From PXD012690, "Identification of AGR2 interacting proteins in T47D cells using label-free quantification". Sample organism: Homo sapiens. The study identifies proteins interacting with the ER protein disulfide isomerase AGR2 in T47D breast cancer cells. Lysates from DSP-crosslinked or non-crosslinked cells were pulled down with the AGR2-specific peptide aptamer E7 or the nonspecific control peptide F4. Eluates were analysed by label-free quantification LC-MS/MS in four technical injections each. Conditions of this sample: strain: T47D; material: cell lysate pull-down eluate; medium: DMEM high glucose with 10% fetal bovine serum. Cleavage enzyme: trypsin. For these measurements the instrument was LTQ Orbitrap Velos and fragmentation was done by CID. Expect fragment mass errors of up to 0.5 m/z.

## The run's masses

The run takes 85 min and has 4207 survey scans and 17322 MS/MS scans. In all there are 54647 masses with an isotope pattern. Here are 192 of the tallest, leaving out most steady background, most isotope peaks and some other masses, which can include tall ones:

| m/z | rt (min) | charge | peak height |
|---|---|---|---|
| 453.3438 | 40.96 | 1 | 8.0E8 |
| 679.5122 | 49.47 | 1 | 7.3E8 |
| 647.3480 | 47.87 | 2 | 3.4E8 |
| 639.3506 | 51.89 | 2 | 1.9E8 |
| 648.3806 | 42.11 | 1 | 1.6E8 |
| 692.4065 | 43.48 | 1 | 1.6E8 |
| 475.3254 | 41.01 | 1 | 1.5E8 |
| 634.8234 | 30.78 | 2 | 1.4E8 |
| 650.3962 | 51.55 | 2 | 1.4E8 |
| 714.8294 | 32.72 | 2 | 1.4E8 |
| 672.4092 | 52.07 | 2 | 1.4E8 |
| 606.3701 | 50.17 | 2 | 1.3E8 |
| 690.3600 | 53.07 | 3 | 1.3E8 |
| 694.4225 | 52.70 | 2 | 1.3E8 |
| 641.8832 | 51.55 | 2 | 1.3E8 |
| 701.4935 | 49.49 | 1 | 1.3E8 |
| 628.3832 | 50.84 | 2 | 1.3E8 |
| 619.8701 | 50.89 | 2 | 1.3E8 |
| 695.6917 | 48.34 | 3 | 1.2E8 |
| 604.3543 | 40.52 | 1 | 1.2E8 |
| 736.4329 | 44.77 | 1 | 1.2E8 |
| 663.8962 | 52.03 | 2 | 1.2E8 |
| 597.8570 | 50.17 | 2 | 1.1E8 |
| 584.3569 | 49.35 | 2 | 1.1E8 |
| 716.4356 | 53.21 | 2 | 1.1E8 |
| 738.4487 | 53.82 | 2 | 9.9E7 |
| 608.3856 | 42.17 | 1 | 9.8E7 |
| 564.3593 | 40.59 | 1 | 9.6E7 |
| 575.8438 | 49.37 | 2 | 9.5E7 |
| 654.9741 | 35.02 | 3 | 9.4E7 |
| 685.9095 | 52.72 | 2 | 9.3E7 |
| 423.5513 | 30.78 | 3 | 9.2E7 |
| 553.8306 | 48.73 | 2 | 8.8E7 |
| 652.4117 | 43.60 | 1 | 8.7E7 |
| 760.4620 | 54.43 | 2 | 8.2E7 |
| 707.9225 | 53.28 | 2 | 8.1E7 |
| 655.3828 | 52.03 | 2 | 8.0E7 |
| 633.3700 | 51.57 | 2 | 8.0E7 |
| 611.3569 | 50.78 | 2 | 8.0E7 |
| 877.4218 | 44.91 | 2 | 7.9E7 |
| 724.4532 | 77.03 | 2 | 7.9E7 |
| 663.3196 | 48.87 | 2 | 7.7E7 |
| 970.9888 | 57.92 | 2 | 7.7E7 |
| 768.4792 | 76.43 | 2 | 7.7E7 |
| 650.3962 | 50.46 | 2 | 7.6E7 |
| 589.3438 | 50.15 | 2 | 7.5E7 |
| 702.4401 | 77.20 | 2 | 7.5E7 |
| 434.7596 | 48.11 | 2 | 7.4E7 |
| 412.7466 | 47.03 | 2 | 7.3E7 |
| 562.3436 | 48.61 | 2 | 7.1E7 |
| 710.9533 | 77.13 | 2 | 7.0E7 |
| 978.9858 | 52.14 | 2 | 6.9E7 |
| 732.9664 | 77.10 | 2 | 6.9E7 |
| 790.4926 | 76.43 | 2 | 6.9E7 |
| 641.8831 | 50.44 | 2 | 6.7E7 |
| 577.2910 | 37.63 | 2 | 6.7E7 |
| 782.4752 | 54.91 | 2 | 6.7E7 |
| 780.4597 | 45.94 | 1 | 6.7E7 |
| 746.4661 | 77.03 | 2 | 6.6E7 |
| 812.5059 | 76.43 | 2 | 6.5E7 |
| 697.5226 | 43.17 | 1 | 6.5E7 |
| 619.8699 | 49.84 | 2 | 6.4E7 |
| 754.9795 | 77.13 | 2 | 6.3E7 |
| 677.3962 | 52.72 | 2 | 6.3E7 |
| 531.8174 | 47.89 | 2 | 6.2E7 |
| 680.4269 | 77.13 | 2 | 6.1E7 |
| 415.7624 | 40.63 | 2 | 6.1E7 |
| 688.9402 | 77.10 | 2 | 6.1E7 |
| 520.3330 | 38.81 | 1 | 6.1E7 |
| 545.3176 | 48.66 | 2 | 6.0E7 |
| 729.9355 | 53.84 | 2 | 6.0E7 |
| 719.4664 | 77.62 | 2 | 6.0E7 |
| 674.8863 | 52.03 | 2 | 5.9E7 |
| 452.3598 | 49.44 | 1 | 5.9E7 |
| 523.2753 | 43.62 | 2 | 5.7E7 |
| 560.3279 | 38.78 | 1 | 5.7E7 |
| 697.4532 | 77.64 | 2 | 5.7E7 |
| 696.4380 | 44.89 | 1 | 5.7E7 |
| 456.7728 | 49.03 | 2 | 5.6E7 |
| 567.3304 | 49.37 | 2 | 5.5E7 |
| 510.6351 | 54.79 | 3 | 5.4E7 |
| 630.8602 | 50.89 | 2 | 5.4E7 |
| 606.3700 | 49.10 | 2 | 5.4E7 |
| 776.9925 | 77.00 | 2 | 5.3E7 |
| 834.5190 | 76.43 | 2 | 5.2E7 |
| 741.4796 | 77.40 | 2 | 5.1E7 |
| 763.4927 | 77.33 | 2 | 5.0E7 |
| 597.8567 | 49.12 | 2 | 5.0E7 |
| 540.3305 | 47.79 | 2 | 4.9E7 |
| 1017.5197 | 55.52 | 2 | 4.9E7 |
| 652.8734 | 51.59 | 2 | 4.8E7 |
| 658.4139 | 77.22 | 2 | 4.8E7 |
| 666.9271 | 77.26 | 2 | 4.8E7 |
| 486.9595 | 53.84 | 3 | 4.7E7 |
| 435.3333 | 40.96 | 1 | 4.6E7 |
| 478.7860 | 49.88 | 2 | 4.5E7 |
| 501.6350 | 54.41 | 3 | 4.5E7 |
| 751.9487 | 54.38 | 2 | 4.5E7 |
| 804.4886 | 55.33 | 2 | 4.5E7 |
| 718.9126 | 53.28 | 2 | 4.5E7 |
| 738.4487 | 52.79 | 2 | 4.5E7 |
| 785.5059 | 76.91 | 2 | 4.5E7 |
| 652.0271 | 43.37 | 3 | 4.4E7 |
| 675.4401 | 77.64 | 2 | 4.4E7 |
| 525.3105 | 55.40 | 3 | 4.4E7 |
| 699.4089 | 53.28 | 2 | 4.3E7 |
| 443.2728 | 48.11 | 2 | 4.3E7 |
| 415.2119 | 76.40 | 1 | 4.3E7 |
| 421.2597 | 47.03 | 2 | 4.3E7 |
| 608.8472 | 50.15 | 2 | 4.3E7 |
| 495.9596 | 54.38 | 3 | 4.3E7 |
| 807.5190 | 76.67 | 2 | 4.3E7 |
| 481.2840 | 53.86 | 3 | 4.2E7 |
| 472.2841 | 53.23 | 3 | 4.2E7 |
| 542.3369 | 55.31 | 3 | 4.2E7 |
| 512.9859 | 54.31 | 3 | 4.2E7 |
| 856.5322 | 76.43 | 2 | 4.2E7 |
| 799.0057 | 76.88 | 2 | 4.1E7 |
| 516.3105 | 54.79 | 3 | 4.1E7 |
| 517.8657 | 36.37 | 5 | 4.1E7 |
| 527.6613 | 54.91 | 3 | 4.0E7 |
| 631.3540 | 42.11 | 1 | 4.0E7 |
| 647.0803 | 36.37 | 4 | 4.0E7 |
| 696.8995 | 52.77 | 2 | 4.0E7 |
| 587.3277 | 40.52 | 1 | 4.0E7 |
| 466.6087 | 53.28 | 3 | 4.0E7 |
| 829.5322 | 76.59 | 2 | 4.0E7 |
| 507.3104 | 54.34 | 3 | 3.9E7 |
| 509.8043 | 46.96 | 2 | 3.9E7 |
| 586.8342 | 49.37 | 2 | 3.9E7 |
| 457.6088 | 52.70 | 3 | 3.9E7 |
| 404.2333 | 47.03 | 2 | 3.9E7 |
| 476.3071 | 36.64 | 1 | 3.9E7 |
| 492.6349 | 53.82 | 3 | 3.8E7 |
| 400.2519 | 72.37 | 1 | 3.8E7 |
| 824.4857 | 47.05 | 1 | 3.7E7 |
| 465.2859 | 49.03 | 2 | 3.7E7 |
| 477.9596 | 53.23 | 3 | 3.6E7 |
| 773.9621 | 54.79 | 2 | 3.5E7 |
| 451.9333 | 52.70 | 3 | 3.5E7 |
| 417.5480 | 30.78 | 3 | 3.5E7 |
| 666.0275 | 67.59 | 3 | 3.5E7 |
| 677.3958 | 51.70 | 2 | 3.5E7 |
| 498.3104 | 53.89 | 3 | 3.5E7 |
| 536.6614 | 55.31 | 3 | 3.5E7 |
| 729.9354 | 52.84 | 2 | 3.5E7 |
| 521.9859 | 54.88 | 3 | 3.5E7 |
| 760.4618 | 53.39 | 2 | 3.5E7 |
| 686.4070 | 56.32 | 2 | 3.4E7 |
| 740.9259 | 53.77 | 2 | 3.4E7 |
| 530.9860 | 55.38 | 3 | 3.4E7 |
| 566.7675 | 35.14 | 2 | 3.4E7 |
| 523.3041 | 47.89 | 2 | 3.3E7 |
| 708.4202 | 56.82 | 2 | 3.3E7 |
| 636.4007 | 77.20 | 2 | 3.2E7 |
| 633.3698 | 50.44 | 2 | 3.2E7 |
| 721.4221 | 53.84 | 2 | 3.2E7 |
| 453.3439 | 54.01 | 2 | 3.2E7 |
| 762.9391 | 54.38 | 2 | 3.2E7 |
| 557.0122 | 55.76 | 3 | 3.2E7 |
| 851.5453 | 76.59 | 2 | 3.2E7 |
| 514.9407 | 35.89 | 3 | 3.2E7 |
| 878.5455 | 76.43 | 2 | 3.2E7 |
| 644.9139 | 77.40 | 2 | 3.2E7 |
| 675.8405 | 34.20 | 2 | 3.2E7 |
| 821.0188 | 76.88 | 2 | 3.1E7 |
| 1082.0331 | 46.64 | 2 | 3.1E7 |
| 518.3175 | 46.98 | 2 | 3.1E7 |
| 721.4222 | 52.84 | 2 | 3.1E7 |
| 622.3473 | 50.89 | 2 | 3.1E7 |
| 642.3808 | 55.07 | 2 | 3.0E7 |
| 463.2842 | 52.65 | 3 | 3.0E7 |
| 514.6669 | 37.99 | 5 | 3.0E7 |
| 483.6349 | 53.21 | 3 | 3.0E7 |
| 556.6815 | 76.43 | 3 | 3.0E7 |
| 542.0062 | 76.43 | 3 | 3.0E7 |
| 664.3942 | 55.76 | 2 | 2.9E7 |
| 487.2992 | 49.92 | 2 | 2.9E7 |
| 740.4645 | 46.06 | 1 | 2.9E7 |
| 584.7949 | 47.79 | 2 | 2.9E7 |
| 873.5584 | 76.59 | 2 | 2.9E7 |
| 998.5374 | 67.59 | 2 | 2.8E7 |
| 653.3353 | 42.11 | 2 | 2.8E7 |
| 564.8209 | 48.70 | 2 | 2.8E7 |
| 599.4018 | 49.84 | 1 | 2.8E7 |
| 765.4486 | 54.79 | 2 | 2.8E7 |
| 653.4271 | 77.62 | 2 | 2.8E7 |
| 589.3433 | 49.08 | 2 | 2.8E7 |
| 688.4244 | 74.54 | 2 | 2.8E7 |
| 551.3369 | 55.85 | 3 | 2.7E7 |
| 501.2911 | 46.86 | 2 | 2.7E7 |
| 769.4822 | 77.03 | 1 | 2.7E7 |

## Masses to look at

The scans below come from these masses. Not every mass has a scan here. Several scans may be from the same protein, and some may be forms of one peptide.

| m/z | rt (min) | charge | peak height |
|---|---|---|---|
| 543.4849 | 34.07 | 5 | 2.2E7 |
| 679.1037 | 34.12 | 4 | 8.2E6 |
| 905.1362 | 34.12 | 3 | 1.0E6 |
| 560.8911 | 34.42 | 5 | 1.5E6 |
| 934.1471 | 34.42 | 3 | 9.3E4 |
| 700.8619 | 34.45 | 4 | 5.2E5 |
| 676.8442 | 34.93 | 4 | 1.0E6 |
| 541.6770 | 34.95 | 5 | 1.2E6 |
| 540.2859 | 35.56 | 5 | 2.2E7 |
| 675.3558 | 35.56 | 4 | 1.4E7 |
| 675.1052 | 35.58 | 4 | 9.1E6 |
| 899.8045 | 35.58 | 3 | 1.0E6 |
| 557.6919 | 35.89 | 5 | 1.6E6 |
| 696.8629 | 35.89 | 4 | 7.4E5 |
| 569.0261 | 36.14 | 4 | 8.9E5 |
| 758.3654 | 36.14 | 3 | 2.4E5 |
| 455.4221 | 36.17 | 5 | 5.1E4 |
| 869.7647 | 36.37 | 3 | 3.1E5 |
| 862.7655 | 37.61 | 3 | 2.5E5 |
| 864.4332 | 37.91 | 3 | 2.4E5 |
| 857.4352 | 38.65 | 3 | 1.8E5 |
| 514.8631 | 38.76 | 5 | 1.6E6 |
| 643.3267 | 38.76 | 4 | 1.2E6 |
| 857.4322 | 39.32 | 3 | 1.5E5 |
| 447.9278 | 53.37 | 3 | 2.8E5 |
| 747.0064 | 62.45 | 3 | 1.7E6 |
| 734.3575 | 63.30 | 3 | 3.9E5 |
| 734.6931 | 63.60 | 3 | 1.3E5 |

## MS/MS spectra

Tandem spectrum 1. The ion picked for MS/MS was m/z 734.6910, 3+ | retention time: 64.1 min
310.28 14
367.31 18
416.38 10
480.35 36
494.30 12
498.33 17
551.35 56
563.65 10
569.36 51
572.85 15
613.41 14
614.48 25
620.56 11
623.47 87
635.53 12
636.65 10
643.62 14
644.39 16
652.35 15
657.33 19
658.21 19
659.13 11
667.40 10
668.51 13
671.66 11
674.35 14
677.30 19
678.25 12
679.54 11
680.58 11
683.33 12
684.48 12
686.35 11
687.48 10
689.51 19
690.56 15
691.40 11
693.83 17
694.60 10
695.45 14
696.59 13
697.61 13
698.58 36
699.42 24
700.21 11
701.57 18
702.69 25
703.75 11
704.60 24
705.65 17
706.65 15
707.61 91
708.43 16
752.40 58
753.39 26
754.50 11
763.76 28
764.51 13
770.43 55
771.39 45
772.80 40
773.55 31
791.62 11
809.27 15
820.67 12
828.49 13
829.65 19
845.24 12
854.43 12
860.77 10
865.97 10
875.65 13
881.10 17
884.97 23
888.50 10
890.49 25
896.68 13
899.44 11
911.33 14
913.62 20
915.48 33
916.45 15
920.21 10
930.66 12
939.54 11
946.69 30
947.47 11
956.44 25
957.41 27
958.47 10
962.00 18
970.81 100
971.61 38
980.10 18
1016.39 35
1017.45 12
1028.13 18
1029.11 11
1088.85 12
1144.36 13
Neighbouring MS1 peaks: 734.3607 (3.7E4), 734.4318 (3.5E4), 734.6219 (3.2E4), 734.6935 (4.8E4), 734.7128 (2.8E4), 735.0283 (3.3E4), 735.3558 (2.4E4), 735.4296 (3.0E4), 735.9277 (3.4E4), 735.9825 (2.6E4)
Ranked matches:
* GWGDQLIWTQTYEEALYK at M+1 - leaning
* GWGDQ(+0.98)LIWTQTYEEALYK - doubtful
The extra dalton could be deamidation or an isotope peak.
Matched peaks (top candidate): y2 = 310.28, y4 = 494.30, y9++ = 572.85, y10++ or y5 = 623.47, b6 = 657.33, y6 = 752.40, b7 = 770.43, y12++ = 772.80, y13++ = 829.65, b14++ = 854.43, y7 = 915.48, y7 13C = 916.45, b16++ = 946.69, b8 = 956.44, y8 = 1016.39, y8 13C = 1017.45, b17++ = 1028.13

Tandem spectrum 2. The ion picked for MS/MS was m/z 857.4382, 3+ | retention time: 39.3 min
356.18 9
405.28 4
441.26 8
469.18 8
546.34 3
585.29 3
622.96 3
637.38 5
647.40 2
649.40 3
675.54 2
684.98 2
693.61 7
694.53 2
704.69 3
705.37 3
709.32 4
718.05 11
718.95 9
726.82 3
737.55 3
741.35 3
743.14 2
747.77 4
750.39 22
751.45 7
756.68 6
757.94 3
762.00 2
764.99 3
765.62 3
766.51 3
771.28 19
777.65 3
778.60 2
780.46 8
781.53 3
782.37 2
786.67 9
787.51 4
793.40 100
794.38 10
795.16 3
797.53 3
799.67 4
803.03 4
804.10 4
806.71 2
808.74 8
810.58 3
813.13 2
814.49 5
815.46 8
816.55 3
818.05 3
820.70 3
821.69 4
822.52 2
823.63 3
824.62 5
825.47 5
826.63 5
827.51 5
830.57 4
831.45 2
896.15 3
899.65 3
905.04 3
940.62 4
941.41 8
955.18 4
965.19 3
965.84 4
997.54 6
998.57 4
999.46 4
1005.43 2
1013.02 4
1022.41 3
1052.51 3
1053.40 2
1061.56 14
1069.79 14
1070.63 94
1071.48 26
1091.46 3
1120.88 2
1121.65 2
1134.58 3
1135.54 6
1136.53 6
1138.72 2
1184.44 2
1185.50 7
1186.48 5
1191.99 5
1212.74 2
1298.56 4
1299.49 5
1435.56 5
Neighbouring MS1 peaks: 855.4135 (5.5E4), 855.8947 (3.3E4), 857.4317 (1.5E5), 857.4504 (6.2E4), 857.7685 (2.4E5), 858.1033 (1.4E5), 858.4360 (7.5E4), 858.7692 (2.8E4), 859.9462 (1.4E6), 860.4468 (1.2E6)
Ranked matches: unknown

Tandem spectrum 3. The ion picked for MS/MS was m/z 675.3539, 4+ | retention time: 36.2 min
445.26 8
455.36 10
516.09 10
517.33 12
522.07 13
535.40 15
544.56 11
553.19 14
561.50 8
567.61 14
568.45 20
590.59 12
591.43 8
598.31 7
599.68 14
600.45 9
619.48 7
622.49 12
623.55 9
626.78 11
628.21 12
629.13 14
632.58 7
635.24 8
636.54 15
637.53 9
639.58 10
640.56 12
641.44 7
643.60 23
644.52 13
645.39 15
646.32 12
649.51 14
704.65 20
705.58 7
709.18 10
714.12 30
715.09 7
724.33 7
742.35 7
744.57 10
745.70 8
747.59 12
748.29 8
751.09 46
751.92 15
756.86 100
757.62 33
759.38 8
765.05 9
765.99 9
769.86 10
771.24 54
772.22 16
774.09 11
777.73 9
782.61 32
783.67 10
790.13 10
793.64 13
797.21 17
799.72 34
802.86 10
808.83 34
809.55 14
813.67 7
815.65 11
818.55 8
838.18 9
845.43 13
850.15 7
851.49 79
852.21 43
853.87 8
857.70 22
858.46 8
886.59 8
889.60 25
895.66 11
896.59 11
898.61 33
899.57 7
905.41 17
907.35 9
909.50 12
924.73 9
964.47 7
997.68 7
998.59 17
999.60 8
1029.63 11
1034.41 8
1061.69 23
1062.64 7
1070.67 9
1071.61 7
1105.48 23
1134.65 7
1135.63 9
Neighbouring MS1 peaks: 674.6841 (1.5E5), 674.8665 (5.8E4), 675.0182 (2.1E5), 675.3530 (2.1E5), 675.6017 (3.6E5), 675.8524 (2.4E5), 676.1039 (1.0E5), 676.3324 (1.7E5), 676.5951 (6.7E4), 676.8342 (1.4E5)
Ranked matches:
* TSNKPLMIIHHLDEC(+57.02)PHSQ(+0.98)ALKK - fairly confident
Matched peaks: b10++ = 568.45, y12++ = 714.12, b13++ = 751.09, y19+++ = 756.86, b20+++ = 771.24, y13++ = 782.61, y20+++ = 799.72, b21+++ = 808.83, b14++ = 815.65, b15++ = 895.66, y8 = 909.50, b9 = 998.59, b9 13C = 999.60, y17++ = 1029.63, y19++ = 1134.65, b10 = 1135.63

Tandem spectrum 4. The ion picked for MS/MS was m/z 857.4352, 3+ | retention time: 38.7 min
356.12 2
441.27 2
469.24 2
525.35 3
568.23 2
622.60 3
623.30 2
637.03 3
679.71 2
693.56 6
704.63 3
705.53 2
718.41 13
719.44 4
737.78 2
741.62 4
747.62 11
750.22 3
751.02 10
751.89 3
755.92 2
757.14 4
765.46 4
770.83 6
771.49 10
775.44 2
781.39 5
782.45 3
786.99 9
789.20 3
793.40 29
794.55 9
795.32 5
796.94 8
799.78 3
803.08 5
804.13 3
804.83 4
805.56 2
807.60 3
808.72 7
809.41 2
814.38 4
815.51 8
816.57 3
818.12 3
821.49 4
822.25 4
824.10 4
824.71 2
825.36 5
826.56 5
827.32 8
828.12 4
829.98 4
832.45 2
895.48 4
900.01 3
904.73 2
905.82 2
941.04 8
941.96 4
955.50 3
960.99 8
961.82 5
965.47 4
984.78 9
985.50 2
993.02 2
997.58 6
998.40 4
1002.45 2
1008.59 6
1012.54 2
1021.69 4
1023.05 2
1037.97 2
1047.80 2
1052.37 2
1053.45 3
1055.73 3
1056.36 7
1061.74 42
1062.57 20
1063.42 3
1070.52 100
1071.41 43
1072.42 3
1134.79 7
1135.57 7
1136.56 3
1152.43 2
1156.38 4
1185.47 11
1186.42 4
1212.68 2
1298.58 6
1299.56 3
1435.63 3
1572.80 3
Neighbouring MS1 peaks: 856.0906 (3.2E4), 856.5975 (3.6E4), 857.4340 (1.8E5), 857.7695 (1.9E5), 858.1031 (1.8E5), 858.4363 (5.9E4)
Compared with scan 3, this peptide measures about 128.10 Da lighter. Shared peaks include scan 3's b13++, b14++, b15++ and b20+++. Moved by the same mass, divided by the ion's charge: that scan's y8 to 781.39 (y7 here), y13++ to 718.41 (y12++ here), y17++ to 965.47 (y16++ here).
Ranked matches:
* TSNKPLMIIHHLDEC(+57.02)PHSQ(+0.98)ALK - fairly confident
Matched peaks: b6-H2O = 623.30, y12++ = 718.41, b19+++ = 747.62, b13++ = 751.02, b20+++ = 771.49, y7 = 781.39, y7 13C = 782.45, y13++ = 786.99, b14++ = 815.51, b15++ = 895.48, y15++ = 900.01, y16++ = 965.47, y18-H2O++ = 1061.74, y9 or y18++ = 1070.52, y10 = 1185.47, y10 13C = 1186.42, b21++ = 1212.68, y11 = 1298.58, y11 13C = 1299.56, y12 = 1435.63, y13 = 1572.80

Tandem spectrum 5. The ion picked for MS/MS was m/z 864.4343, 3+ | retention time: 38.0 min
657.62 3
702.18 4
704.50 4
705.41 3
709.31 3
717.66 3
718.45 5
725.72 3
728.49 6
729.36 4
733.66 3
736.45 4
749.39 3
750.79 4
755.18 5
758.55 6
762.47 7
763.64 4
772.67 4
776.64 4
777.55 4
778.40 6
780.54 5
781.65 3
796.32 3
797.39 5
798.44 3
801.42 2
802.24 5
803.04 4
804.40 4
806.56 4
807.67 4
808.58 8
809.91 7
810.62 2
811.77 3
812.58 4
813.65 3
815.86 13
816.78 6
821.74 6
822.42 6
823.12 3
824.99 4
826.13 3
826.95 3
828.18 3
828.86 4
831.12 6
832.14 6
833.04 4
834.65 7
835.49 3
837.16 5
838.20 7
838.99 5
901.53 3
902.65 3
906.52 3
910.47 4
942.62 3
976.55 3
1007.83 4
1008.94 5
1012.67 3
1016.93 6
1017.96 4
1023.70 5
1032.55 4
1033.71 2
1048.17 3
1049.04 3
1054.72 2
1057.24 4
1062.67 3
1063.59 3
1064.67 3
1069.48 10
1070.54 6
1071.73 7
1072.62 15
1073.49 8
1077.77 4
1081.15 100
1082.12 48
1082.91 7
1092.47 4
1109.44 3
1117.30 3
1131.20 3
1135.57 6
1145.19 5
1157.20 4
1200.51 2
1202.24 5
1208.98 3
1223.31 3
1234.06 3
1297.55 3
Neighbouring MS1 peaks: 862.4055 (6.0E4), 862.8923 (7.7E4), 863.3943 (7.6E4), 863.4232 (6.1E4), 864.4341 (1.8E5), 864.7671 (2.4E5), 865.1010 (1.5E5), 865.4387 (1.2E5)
Ranked matches: no reliable match

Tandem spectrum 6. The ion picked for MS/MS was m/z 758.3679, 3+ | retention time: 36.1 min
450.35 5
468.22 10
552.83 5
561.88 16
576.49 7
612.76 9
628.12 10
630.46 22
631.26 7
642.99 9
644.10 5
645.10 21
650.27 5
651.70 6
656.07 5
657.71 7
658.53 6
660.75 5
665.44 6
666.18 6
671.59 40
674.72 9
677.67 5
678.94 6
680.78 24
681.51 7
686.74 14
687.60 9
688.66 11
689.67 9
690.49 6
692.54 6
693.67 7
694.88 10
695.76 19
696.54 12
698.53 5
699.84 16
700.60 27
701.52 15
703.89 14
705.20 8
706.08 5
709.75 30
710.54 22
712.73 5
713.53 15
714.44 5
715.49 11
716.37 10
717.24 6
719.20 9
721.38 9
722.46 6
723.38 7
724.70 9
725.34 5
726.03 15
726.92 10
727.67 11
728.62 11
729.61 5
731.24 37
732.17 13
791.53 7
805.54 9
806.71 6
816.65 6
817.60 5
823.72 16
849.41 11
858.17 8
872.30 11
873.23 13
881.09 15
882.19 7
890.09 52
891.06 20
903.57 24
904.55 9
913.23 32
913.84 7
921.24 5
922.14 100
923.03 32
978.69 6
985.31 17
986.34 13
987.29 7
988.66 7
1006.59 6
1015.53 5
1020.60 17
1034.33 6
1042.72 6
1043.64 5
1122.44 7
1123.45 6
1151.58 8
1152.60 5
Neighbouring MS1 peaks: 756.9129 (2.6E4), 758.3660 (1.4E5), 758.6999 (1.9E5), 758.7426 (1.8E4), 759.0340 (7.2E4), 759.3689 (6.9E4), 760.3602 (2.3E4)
Ranked matches:
* TSNKPLM(+15.99)IIHHLDEC(+57.02)PHSQ - confident
Matched peaks: y4 = 468.22, y9++ = 561.88, y5 = 628.12, y10++ = 630.46, b11++ = 645.10, y11++ = 686.74, b18+++ = 709.75, b14++ = 823.72, y7 = 872.30, b15++ = 903.57, y15++ = 922.14, y8 = 985.31, y8 13C = 986.34, b17++ = 1020.60, y9 = 1122.44, y9 13C = 1123.45, b10 = 1151.58, b10 13C = 1152.60

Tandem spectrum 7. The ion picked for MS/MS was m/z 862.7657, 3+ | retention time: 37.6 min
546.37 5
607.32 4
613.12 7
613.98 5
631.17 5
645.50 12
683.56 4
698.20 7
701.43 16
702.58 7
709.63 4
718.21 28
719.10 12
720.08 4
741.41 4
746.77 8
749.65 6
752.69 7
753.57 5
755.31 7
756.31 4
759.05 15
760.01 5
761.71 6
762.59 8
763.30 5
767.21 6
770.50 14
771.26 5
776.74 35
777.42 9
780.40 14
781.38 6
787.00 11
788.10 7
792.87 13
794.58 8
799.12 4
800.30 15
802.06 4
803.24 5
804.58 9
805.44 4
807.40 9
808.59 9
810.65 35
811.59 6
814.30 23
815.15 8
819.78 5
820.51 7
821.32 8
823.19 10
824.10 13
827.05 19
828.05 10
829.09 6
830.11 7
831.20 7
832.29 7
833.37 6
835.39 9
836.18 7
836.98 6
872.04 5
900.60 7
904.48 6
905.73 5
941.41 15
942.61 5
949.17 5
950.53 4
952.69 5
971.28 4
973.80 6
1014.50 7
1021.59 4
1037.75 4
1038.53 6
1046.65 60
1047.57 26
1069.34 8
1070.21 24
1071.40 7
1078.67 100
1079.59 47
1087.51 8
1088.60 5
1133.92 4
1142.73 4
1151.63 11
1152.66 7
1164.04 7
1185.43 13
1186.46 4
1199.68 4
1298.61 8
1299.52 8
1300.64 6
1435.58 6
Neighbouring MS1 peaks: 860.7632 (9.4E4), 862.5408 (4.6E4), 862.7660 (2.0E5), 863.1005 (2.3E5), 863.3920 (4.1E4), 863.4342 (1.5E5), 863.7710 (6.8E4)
Relative to scan 4, the neutral mass is about 15.99 Da heavier. Recurring here: that scan's y10, y11, y12, y12++ and y13++. Moved by the same mass, divided by the ion's charge: that scan's b13++ to 759.05, b20+++ to 776.74.
Ranked matches:
* TSNKPLM(+15.99)IIHHLDEC(+57.02)PHSQ(+0.98)ALK - tentative
Matched peaks: b12++ = 701.43, y12++ = 718.21, b13++ = 759.05, b20+++ = 776.74, y13++ = 787.00, y20+++ = 800.30, b21+++ or b14-H2O++ = 814.30, b14++ or y21-H2O+++ = 823.19, y8 = 941.41, y8 13C = 942.61, b9 = 1014.50, y18++ = 1078.67, b10 = 1151.63, b10 13C = 1152.66, y10 = 1185.43, y10 13C = 1186.46, y11 = 1298.61, y11 13C = 1299.52, y12 = 1435.58

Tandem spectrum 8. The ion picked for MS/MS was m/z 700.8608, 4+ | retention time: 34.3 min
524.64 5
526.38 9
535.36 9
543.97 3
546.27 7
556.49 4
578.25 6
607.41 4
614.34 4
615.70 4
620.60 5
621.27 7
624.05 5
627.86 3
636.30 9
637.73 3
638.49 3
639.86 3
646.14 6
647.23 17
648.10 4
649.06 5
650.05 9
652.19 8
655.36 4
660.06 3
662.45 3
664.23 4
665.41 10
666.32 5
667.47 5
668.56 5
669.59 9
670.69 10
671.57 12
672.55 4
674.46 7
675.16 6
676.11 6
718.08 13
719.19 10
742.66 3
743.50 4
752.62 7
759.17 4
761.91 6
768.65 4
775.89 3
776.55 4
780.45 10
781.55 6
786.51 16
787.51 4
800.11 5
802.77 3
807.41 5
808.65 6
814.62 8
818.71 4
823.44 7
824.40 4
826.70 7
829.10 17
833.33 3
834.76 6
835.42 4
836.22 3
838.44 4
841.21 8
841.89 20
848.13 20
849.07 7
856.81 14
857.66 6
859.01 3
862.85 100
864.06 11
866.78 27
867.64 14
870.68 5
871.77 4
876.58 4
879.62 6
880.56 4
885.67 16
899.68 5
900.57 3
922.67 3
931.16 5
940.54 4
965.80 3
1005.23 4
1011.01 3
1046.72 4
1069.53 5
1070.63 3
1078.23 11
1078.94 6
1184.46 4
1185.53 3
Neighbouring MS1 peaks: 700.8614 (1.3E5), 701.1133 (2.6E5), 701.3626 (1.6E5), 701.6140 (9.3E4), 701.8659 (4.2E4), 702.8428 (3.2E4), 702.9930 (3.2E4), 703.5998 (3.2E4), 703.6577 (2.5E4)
Compared with scan 4, the neutral mass is about 230.13 Da heavier. Recurring here: scan 4's y12++ and y13++. Moved by the same mass, divided by the ion's charge: scan 4's b20+++ to 848.13 (b22+++ here).
Ranked matches:
* SKTSNKPLM(+15.99)IIHHLDEC(+57.02)PHSQALK - confident
Matched peaks: y9++ = 535.36, y5 = 546.27, y6-H2O = 665.41, y12++ = 718.08, y7 = 780.45, y7 13C = 781.55, y13++ = 786.51, y21+++ = 829.10, b22+++ = 848.13, y22+++ = 862.85, b15++ = 866.78, b23+++ = 885.67, y8 = 940.54, y18++ = 1078.23, y10 = 1184.46, y10 13C = 1185.53

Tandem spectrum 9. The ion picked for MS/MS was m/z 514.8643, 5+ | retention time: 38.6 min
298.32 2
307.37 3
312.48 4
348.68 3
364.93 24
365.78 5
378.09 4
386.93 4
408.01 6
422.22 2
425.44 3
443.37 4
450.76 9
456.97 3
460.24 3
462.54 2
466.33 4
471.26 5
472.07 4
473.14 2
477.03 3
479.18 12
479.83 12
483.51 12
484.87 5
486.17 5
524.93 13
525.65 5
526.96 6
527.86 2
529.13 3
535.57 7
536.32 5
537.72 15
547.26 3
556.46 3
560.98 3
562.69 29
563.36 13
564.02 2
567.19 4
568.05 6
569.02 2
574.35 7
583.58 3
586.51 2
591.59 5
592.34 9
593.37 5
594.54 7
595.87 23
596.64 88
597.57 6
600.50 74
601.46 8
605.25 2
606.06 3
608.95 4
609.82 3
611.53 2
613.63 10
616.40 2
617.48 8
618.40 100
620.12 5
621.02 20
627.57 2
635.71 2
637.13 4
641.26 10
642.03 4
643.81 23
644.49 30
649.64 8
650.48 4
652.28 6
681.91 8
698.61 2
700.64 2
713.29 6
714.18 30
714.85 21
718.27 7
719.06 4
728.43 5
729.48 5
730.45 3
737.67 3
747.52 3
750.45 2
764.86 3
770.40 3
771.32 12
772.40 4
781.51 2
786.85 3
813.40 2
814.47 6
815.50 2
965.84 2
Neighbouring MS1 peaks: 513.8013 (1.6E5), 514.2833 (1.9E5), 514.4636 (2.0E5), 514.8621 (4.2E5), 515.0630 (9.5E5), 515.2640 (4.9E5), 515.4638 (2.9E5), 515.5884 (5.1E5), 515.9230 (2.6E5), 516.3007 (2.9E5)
Compared with scan 3, the neutral mass is about 128.10 Da lighter. Recurring here: scan 3's b20+++. Shifted by that mass, divided by the ion's charge: scan 3's y8 to 781.51 (y7 here), y19+++ to 714.18 (y18+++ here).
Ranked matches:
* TSNKPLMIIHHLDEC(+57.02)PHSQ(+0.98)ALK - fairly confident
Matched peaks: y4 = 460.24, y13+++ = 524.93, y5 = 547.26, y14+++ = 562.69, y15+++ = 600.50, b6 = 641.26, y18+++ = 714.18, b20+++ = 771.32, y7 = 781.51

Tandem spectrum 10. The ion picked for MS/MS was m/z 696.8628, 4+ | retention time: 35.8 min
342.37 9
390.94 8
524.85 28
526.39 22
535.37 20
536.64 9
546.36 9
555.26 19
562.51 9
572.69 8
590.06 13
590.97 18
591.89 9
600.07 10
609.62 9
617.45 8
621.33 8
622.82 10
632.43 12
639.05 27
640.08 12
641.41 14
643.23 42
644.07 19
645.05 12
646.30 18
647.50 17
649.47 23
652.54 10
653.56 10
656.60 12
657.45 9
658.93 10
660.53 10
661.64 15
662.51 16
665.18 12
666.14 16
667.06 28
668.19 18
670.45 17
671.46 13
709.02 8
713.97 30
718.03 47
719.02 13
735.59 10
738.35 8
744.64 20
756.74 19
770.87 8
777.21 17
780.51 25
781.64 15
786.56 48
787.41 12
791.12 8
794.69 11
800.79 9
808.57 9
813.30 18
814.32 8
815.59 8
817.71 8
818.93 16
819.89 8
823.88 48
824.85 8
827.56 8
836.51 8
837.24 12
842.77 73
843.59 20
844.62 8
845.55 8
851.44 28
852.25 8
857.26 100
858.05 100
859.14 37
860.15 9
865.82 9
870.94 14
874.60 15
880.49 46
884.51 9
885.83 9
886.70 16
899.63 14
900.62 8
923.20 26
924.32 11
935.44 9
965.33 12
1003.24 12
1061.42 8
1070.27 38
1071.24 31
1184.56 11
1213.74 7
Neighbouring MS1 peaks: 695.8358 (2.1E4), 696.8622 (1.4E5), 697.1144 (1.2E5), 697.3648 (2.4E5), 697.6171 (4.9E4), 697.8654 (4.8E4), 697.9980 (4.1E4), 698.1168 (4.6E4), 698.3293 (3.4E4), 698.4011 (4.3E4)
Relative to scan 8, the neutral mass is about 15.99 Da lighter. The peaks in common include scan 8's y5, y7, y10, y12++ and y13++. Moved by the same mass, divided by the ion's charge: that scan's b23+++ to 880.49, y18++ to 1070.27, y21+++ to 823.88, y22+++ to 857.26.
Ranked matches:
* SKTSNKPLMIIHHLDEC(+57.02)PHSQALK - confident
Matched peaks: y7++ = 390.94, y5 = 546.36, b6 = 646.30, y12-H2O++ = 709.02, y12++ = 718.03, b13++ = 744.64, y7 = 780.51, y7 13C = 781.64, y13++ = 786.56, y21+++ = 823.88, y14++ or b22+++ = 842.77, y22+++ = 857.26, b23+++ = 880.49, y15++ = 899.63, b16++ = 923.20, b17++ = 1003.24, y18++ = 1070.27, y10 = 1184.56, b11 = 1213.74

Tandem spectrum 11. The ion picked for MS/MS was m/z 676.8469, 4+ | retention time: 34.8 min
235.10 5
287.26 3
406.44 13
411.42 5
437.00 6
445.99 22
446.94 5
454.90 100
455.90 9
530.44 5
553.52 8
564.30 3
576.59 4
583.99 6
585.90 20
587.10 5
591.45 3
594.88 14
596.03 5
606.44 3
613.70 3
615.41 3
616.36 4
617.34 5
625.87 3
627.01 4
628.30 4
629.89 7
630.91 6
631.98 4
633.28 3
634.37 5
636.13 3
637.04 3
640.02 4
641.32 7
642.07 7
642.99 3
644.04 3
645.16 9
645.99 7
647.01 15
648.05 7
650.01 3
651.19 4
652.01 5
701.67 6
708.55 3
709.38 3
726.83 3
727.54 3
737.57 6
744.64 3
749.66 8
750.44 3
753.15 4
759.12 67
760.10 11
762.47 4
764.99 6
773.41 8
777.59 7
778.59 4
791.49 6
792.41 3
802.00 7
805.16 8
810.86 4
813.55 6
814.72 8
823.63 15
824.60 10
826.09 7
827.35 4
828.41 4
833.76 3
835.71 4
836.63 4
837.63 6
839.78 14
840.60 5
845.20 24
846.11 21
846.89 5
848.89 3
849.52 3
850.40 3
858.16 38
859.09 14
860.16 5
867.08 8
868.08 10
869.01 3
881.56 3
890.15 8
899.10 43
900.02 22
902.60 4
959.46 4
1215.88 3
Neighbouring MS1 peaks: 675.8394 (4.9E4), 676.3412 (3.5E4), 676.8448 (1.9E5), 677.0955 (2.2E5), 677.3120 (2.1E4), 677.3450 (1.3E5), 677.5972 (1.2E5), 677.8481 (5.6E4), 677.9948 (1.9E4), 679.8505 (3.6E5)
Ranked matches:
* TSNKPLM(+15.99)IIHHLDEC(+47.98)PHSQALKK - fairly confident
Matched peaks: y7++ = 406.44, y8++ = 454.90, y10++ = 594.88, b6 = 641.32, b11++ = 645.16, b13++ = 759.12, b20+++ = 773.41, b14++ = 823.63, y21+++ = 839.78, b15++ = 899.10

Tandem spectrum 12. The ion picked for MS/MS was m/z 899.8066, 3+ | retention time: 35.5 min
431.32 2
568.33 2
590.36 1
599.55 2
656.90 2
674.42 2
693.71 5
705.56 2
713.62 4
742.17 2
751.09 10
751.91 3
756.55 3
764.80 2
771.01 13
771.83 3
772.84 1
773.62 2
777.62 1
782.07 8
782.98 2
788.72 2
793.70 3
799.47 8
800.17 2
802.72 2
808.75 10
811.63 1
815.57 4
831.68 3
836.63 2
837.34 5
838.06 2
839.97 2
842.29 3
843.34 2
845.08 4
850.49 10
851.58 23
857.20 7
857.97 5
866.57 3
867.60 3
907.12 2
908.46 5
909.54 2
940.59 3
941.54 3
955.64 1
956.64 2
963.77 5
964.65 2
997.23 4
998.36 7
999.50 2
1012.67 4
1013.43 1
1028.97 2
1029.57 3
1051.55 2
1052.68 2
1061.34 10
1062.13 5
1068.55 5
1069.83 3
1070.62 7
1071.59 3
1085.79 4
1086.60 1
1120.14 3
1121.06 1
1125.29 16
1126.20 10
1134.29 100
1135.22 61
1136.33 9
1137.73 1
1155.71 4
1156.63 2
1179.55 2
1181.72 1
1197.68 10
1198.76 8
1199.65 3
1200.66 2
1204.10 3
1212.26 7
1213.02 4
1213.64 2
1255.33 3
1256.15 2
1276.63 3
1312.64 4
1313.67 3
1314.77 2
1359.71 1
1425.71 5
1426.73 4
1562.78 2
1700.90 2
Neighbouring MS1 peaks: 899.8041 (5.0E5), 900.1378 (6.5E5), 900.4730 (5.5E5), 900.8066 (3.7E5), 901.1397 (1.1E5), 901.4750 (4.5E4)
Relative to scan 3, the neutral mass is about 0.99 Da lighter. Recurring here: scan 3's b13++, b14++, b20+++, b21+++, y19++ and y20+++.
Ranked matches:
* TSNKPLMIIHHLDEC(+57.02)PHSQALKK - confident
Matched peaks: y11++ = 656.90, y12++ = 713.62, b13++ = 751.09, b20+++ = 771.01, y13++ = 782.07, y20+++ = 799.47, b21+++ = 808.75, b14++ = 815.57, y14++ = 850.49, y15++ = 907.12, y8 = 908.46, y8 13C = 909.54, b17++ = 1012.67, y9 = 1068.55, y18++ = 1085.79, b19++ = 1120.14, y19-H2O++ = 1125.29, y19++ = 1134.29, b20++ = 1155.71, y10 = 1197.68, y10 13C = 1198.76, b21++ = 1212.26, y21++ = 1255.33, y11 = 1312.64, y11 13C = 1313.67, y12 = 1425.71, y12 13C = 1426.73, y13 = 1562.78

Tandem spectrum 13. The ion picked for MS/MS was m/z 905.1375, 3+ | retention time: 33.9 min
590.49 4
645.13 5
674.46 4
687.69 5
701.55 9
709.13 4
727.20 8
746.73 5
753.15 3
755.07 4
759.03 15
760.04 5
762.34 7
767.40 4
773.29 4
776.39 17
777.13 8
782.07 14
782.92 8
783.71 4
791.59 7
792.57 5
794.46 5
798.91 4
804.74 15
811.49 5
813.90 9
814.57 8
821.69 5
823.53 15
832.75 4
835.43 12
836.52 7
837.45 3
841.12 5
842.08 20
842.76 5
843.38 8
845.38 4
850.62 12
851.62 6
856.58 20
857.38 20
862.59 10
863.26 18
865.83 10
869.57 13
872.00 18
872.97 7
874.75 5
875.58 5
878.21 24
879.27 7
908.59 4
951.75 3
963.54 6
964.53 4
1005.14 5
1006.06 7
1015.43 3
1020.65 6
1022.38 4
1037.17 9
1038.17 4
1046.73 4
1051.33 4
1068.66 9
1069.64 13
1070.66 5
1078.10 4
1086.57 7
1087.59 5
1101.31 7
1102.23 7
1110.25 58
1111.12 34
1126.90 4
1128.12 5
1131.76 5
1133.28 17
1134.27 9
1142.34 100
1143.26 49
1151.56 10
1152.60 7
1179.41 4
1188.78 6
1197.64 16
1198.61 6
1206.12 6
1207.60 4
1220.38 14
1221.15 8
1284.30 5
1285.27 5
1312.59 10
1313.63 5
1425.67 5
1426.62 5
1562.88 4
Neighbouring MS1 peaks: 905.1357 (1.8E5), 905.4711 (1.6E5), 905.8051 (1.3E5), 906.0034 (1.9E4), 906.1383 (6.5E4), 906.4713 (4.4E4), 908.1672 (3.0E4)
Against scan 11, the neutral mass is about 9.03 Da heavier. Recurring here: scan 11's b13++ and b14++. Shifted by that mass, divided by the ion's charge: that scan's b20+++ to 776.39.
Ranked matches:
* TSNKPLM(+15.99)IIHHLDEC(+57.02)PHSQALKK - confident
Matched peaks: y6 = 674.46, b12++ = 701.55, b13++ = 759.03, b20+++ = 776.39, y13++ = 782.07, y20+++ = 804.74, y7 = 811.49, b21+++ = 813.90, b14++ = 823.53, y14++ = 850.62, b22+++ = 856.58, y8 = 908.59, y16++ = 963.54, y17++ = 1037.17, y9 = 1068.66, y19-H2O++ = 1133.28, y19++ = 1142.34, b10 = 1151.56, b10 13C = 1152.60, y10 = 1197.64, y10 13C = 1198.61, y20++ = 1206.12, b21++ = 1220.38, y11 = 1312.59, y11 13C = 1313.63, y12 = 1425.67, y12 13C = 1426.62, y13 = 1562.88

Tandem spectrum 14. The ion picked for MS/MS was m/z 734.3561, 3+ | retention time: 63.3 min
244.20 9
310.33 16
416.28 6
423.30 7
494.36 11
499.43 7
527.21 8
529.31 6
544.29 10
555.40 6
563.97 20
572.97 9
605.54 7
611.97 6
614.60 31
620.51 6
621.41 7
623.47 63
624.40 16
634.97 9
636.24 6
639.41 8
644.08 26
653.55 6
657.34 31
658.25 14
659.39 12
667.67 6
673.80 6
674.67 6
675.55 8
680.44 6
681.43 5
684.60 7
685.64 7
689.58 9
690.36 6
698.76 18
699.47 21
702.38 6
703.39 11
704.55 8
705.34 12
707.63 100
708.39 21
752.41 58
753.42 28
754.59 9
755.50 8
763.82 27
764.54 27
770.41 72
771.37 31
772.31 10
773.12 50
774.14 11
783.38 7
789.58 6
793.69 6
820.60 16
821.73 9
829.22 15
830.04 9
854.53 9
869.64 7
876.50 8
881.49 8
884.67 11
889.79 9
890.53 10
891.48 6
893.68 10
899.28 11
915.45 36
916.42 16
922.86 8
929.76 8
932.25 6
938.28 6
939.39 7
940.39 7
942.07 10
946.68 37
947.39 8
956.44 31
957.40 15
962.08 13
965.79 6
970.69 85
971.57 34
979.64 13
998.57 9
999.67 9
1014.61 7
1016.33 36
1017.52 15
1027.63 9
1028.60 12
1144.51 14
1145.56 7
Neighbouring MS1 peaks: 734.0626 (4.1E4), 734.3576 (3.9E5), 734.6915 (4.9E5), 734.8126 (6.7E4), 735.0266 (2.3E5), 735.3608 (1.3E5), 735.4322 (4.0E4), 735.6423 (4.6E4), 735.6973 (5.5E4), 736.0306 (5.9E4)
Ranked matches:
* GWGDQLIWTQTYEEALYK - confident
Matched peaks: b2 = 244.20, y2 = 310.33, b4 = 416.28, y3 = 423.30, y4 = 494.36, b5-NH3 = 527.21, b9++ = 529.31, b5 = 544.29, y9++ = 572.97, y10++ or y5 = 623.47, b11-H2O++ = 634.97, b11++ = 644.08, b6 = 657.34, b6 13C = 658.25, y6 = 752.41, b7 = 770.41, b7 13C = 771.37, y12++ = 773.12, b14++ = 854.53, y14++ = 893.68, y7 = 915.45, y7 13C = 916.42, b16++ = 946.68, b8 = 956.44, b8 13C = 957.40, y16-H2O++ = 970.69, y16++ = 979.64, y8 = 1016.33, y8 13C = 1017.52, y9 = 1144.51, y9 13C = 1145.56

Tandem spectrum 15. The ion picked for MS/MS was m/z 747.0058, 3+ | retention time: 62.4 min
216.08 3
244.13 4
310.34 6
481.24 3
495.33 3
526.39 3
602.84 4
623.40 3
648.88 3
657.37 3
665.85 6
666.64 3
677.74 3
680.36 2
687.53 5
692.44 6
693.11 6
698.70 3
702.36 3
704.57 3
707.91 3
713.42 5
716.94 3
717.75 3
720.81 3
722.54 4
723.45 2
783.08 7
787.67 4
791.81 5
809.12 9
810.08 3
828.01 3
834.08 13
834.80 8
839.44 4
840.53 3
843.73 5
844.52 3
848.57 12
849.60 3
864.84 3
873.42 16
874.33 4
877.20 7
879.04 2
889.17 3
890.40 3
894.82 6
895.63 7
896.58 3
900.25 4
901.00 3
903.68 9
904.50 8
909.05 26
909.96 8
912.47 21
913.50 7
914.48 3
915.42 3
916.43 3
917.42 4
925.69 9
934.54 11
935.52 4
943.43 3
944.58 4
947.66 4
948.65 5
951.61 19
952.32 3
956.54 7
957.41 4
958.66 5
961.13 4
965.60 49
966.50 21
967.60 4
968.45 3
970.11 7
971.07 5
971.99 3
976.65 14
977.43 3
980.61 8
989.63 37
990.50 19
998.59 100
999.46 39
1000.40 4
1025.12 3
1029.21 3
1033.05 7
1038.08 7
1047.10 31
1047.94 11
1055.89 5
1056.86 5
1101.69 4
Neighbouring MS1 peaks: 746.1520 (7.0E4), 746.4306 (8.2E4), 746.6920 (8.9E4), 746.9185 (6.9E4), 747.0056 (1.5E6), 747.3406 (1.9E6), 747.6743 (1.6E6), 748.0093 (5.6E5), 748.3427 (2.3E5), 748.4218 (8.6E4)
Ranked matches:
* GWGDQLIWTQTYEEALYK and a calcium ion in place of two protons (+37.947 Da), position not fixed by the fragments - tentative
Matched peaks: b2 = 244.13, y5 = 623.40, b6 = 657.37, b13++ = 809.12, y13++ = 848.57, b14++ = 873.42, y14-H2O++ = 903.68, b15++ = 909.05, y14++ = 912.47, b16++ = 965.60, y16-H2O++ = 989.63, y16++ = 998.59, b17++ = 1047.10

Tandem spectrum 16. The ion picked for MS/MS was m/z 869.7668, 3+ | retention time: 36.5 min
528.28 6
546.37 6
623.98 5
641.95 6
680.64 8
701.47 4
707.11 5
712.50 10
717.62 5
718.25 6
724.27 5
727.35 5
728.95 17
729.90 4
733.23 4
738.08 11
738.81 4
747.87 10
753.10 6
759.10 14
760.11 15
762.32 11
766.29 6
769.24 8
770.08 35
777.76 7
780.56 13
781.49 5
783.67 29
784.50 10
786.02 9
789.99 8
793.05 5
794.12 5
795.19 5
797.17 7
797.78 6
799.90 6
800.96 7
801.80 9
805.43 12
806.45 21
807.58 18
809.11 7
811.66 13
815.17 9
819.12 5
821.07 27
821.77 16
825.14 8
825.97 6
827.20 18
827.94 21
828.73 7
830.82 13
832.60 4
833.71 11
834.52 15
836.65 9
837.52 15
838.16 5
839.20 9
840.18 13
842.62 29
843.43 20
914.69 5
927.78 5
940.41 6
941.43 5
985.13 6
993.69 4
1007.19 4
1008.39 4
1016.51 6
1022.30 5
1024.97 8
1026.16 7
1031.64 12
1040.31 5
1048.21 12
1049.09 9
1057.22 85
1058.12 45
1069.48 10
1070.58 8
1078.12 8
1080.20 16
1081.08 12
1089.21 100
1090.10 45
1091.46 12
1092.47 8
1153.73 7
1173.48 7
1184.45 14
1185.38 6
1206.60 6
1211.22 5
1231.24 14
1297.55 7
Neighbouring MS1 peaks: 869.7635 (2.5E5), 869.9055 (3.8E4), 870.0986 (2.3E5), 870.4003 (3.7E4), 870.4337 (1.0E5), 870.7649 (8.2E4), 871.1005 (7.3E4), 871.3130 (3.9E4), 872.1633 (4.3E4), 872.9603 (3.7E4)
Ranked matches: unknown

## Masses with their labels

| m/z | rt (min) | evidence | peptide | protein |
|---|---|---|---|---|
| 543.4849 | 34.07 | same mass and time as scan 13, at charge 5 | TSNKPLM(+15.99)IIHHLDEC(+57.02)PHSQALKK | AGR2 |
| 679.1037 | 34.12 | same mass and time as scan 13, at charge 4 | TSNKPLM(+15.99)IIHHLDEC(+57.02)PHSQALKK | AGR2 |
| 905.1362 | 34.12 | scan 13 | TSNKPLM(+15.99)IIHHLDEC(+57.02)PHSQALKK | AGR2 |
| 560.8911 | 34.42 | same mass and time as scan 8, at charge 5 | SKTSNKPLM(+15.99)IIHHLDEC(+57.02)PHSQALK | AGR2 |
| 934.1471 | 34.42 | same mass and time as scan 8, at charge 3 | SKTSNKPLM(+15.99)IIHHLDEC(+57.02)PHSQALK | AGR2 |
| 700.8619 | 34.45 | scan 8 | SKTSNKPLM(+15.99)IIHHLDEC(+57.02)PHSQALK | AGR2 |
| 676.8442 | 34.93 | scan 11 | TSNKPLM(+15.99)IIHHLDEC(+47.98)PHSQALKK | AGR2 |
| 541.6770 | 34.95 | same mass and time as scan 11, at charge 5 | TSNKPLM(+15.99)IIHHLDEC(+47.98)PHSQALKK | AGR2 |
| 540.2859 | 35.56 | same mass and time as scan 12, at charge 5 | TSNKPLMIIHHLDEC(+57.02)PHSQALKK | AGR2 |
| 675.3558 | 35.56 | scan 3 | TSNKPLMIIHHLDEC(+57.02)PHSQ(+0.98)ALKK | AGR2 |
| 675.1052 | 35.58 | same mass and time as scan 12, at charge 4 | TSNKPLMIIHHLDEC(+57.02)PHSQALKK | AGR2 |
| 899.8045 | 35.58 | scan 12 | TSNKPLMIIHHLDEC(+57.02)PHSQALKK | AGR2 |
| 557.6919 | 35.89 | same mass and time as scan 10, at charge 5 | SKTSNKPLMIIHHLDEC(+57.02)PHSQALK | AGR2 |
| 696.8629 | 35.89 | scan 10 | SKTSNKPLMIIHHLDEC(+57.02)PHSQALK | AGR2 |
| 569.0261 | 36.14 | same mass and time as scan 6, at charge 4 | TSNKPLM(+15.99)IIHHLDEC(+57.02)PHSQ | AGR2 |
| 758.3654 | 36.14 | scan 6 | TSNKPLM(+15.99)IIHHLDEC(+57.02)PHSQ | AGR2 |
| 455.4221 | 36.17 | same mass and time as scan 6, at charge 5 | TSNKPLM(+15.99)IIHHLDEC(+57.02)PHSQ | AGR2 |
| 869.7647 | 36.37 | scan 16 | not assigned | - |
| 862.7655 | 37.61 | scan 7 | TSNKPLM(+15.99)IIHHLDEC(+57.02)PHSQ(+0.98)ALK (uncertain) | AGR2, if the peptide is right |
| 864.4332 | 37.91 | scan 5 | not assigned | - |
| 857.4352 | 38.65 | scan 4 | TSNKPLMIIHHLDEC(+57.02)PHSQ(+0.98)ALK | AGR2 |
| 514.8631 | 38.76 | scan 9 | TSNKPLMIIHHLDEC(+57.02)PHSQ(+0.98)ALK | AGR2 |
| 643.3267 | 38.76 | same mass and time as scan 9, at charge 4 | TSNKPLMIIHHLDEC(+57.02)PHSQ(+0.98)ALK | AGR2 |
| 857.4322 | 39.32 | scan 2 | not assigned | - |
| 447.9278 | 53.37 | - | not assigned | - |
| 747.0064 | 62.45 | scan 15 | GWGDQLIWTQTYEEALYK, carrying a calcium ion in place of two protons (+37.947 Da) at an undetermined site (only a guess) | AGR2, if the peptide is right |
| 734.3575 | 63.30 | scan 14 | GWGDQLIWTQTYEEALYK | AGR2 |
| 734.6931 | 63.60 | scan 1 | GWGDQLIWTQTYEEALYK at M+1 (uncertain) | AGR2 |

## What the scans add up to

- Scans 1, 3, 4, 6, 8, 9, 10, 11, 12, 13 and 14: 5 peptides of Anterior gradient protein 2 homolog (AGR2, O95994). These scans cover residues 47-89 of its 175 residues. Scans 7 and 15 may belong here too.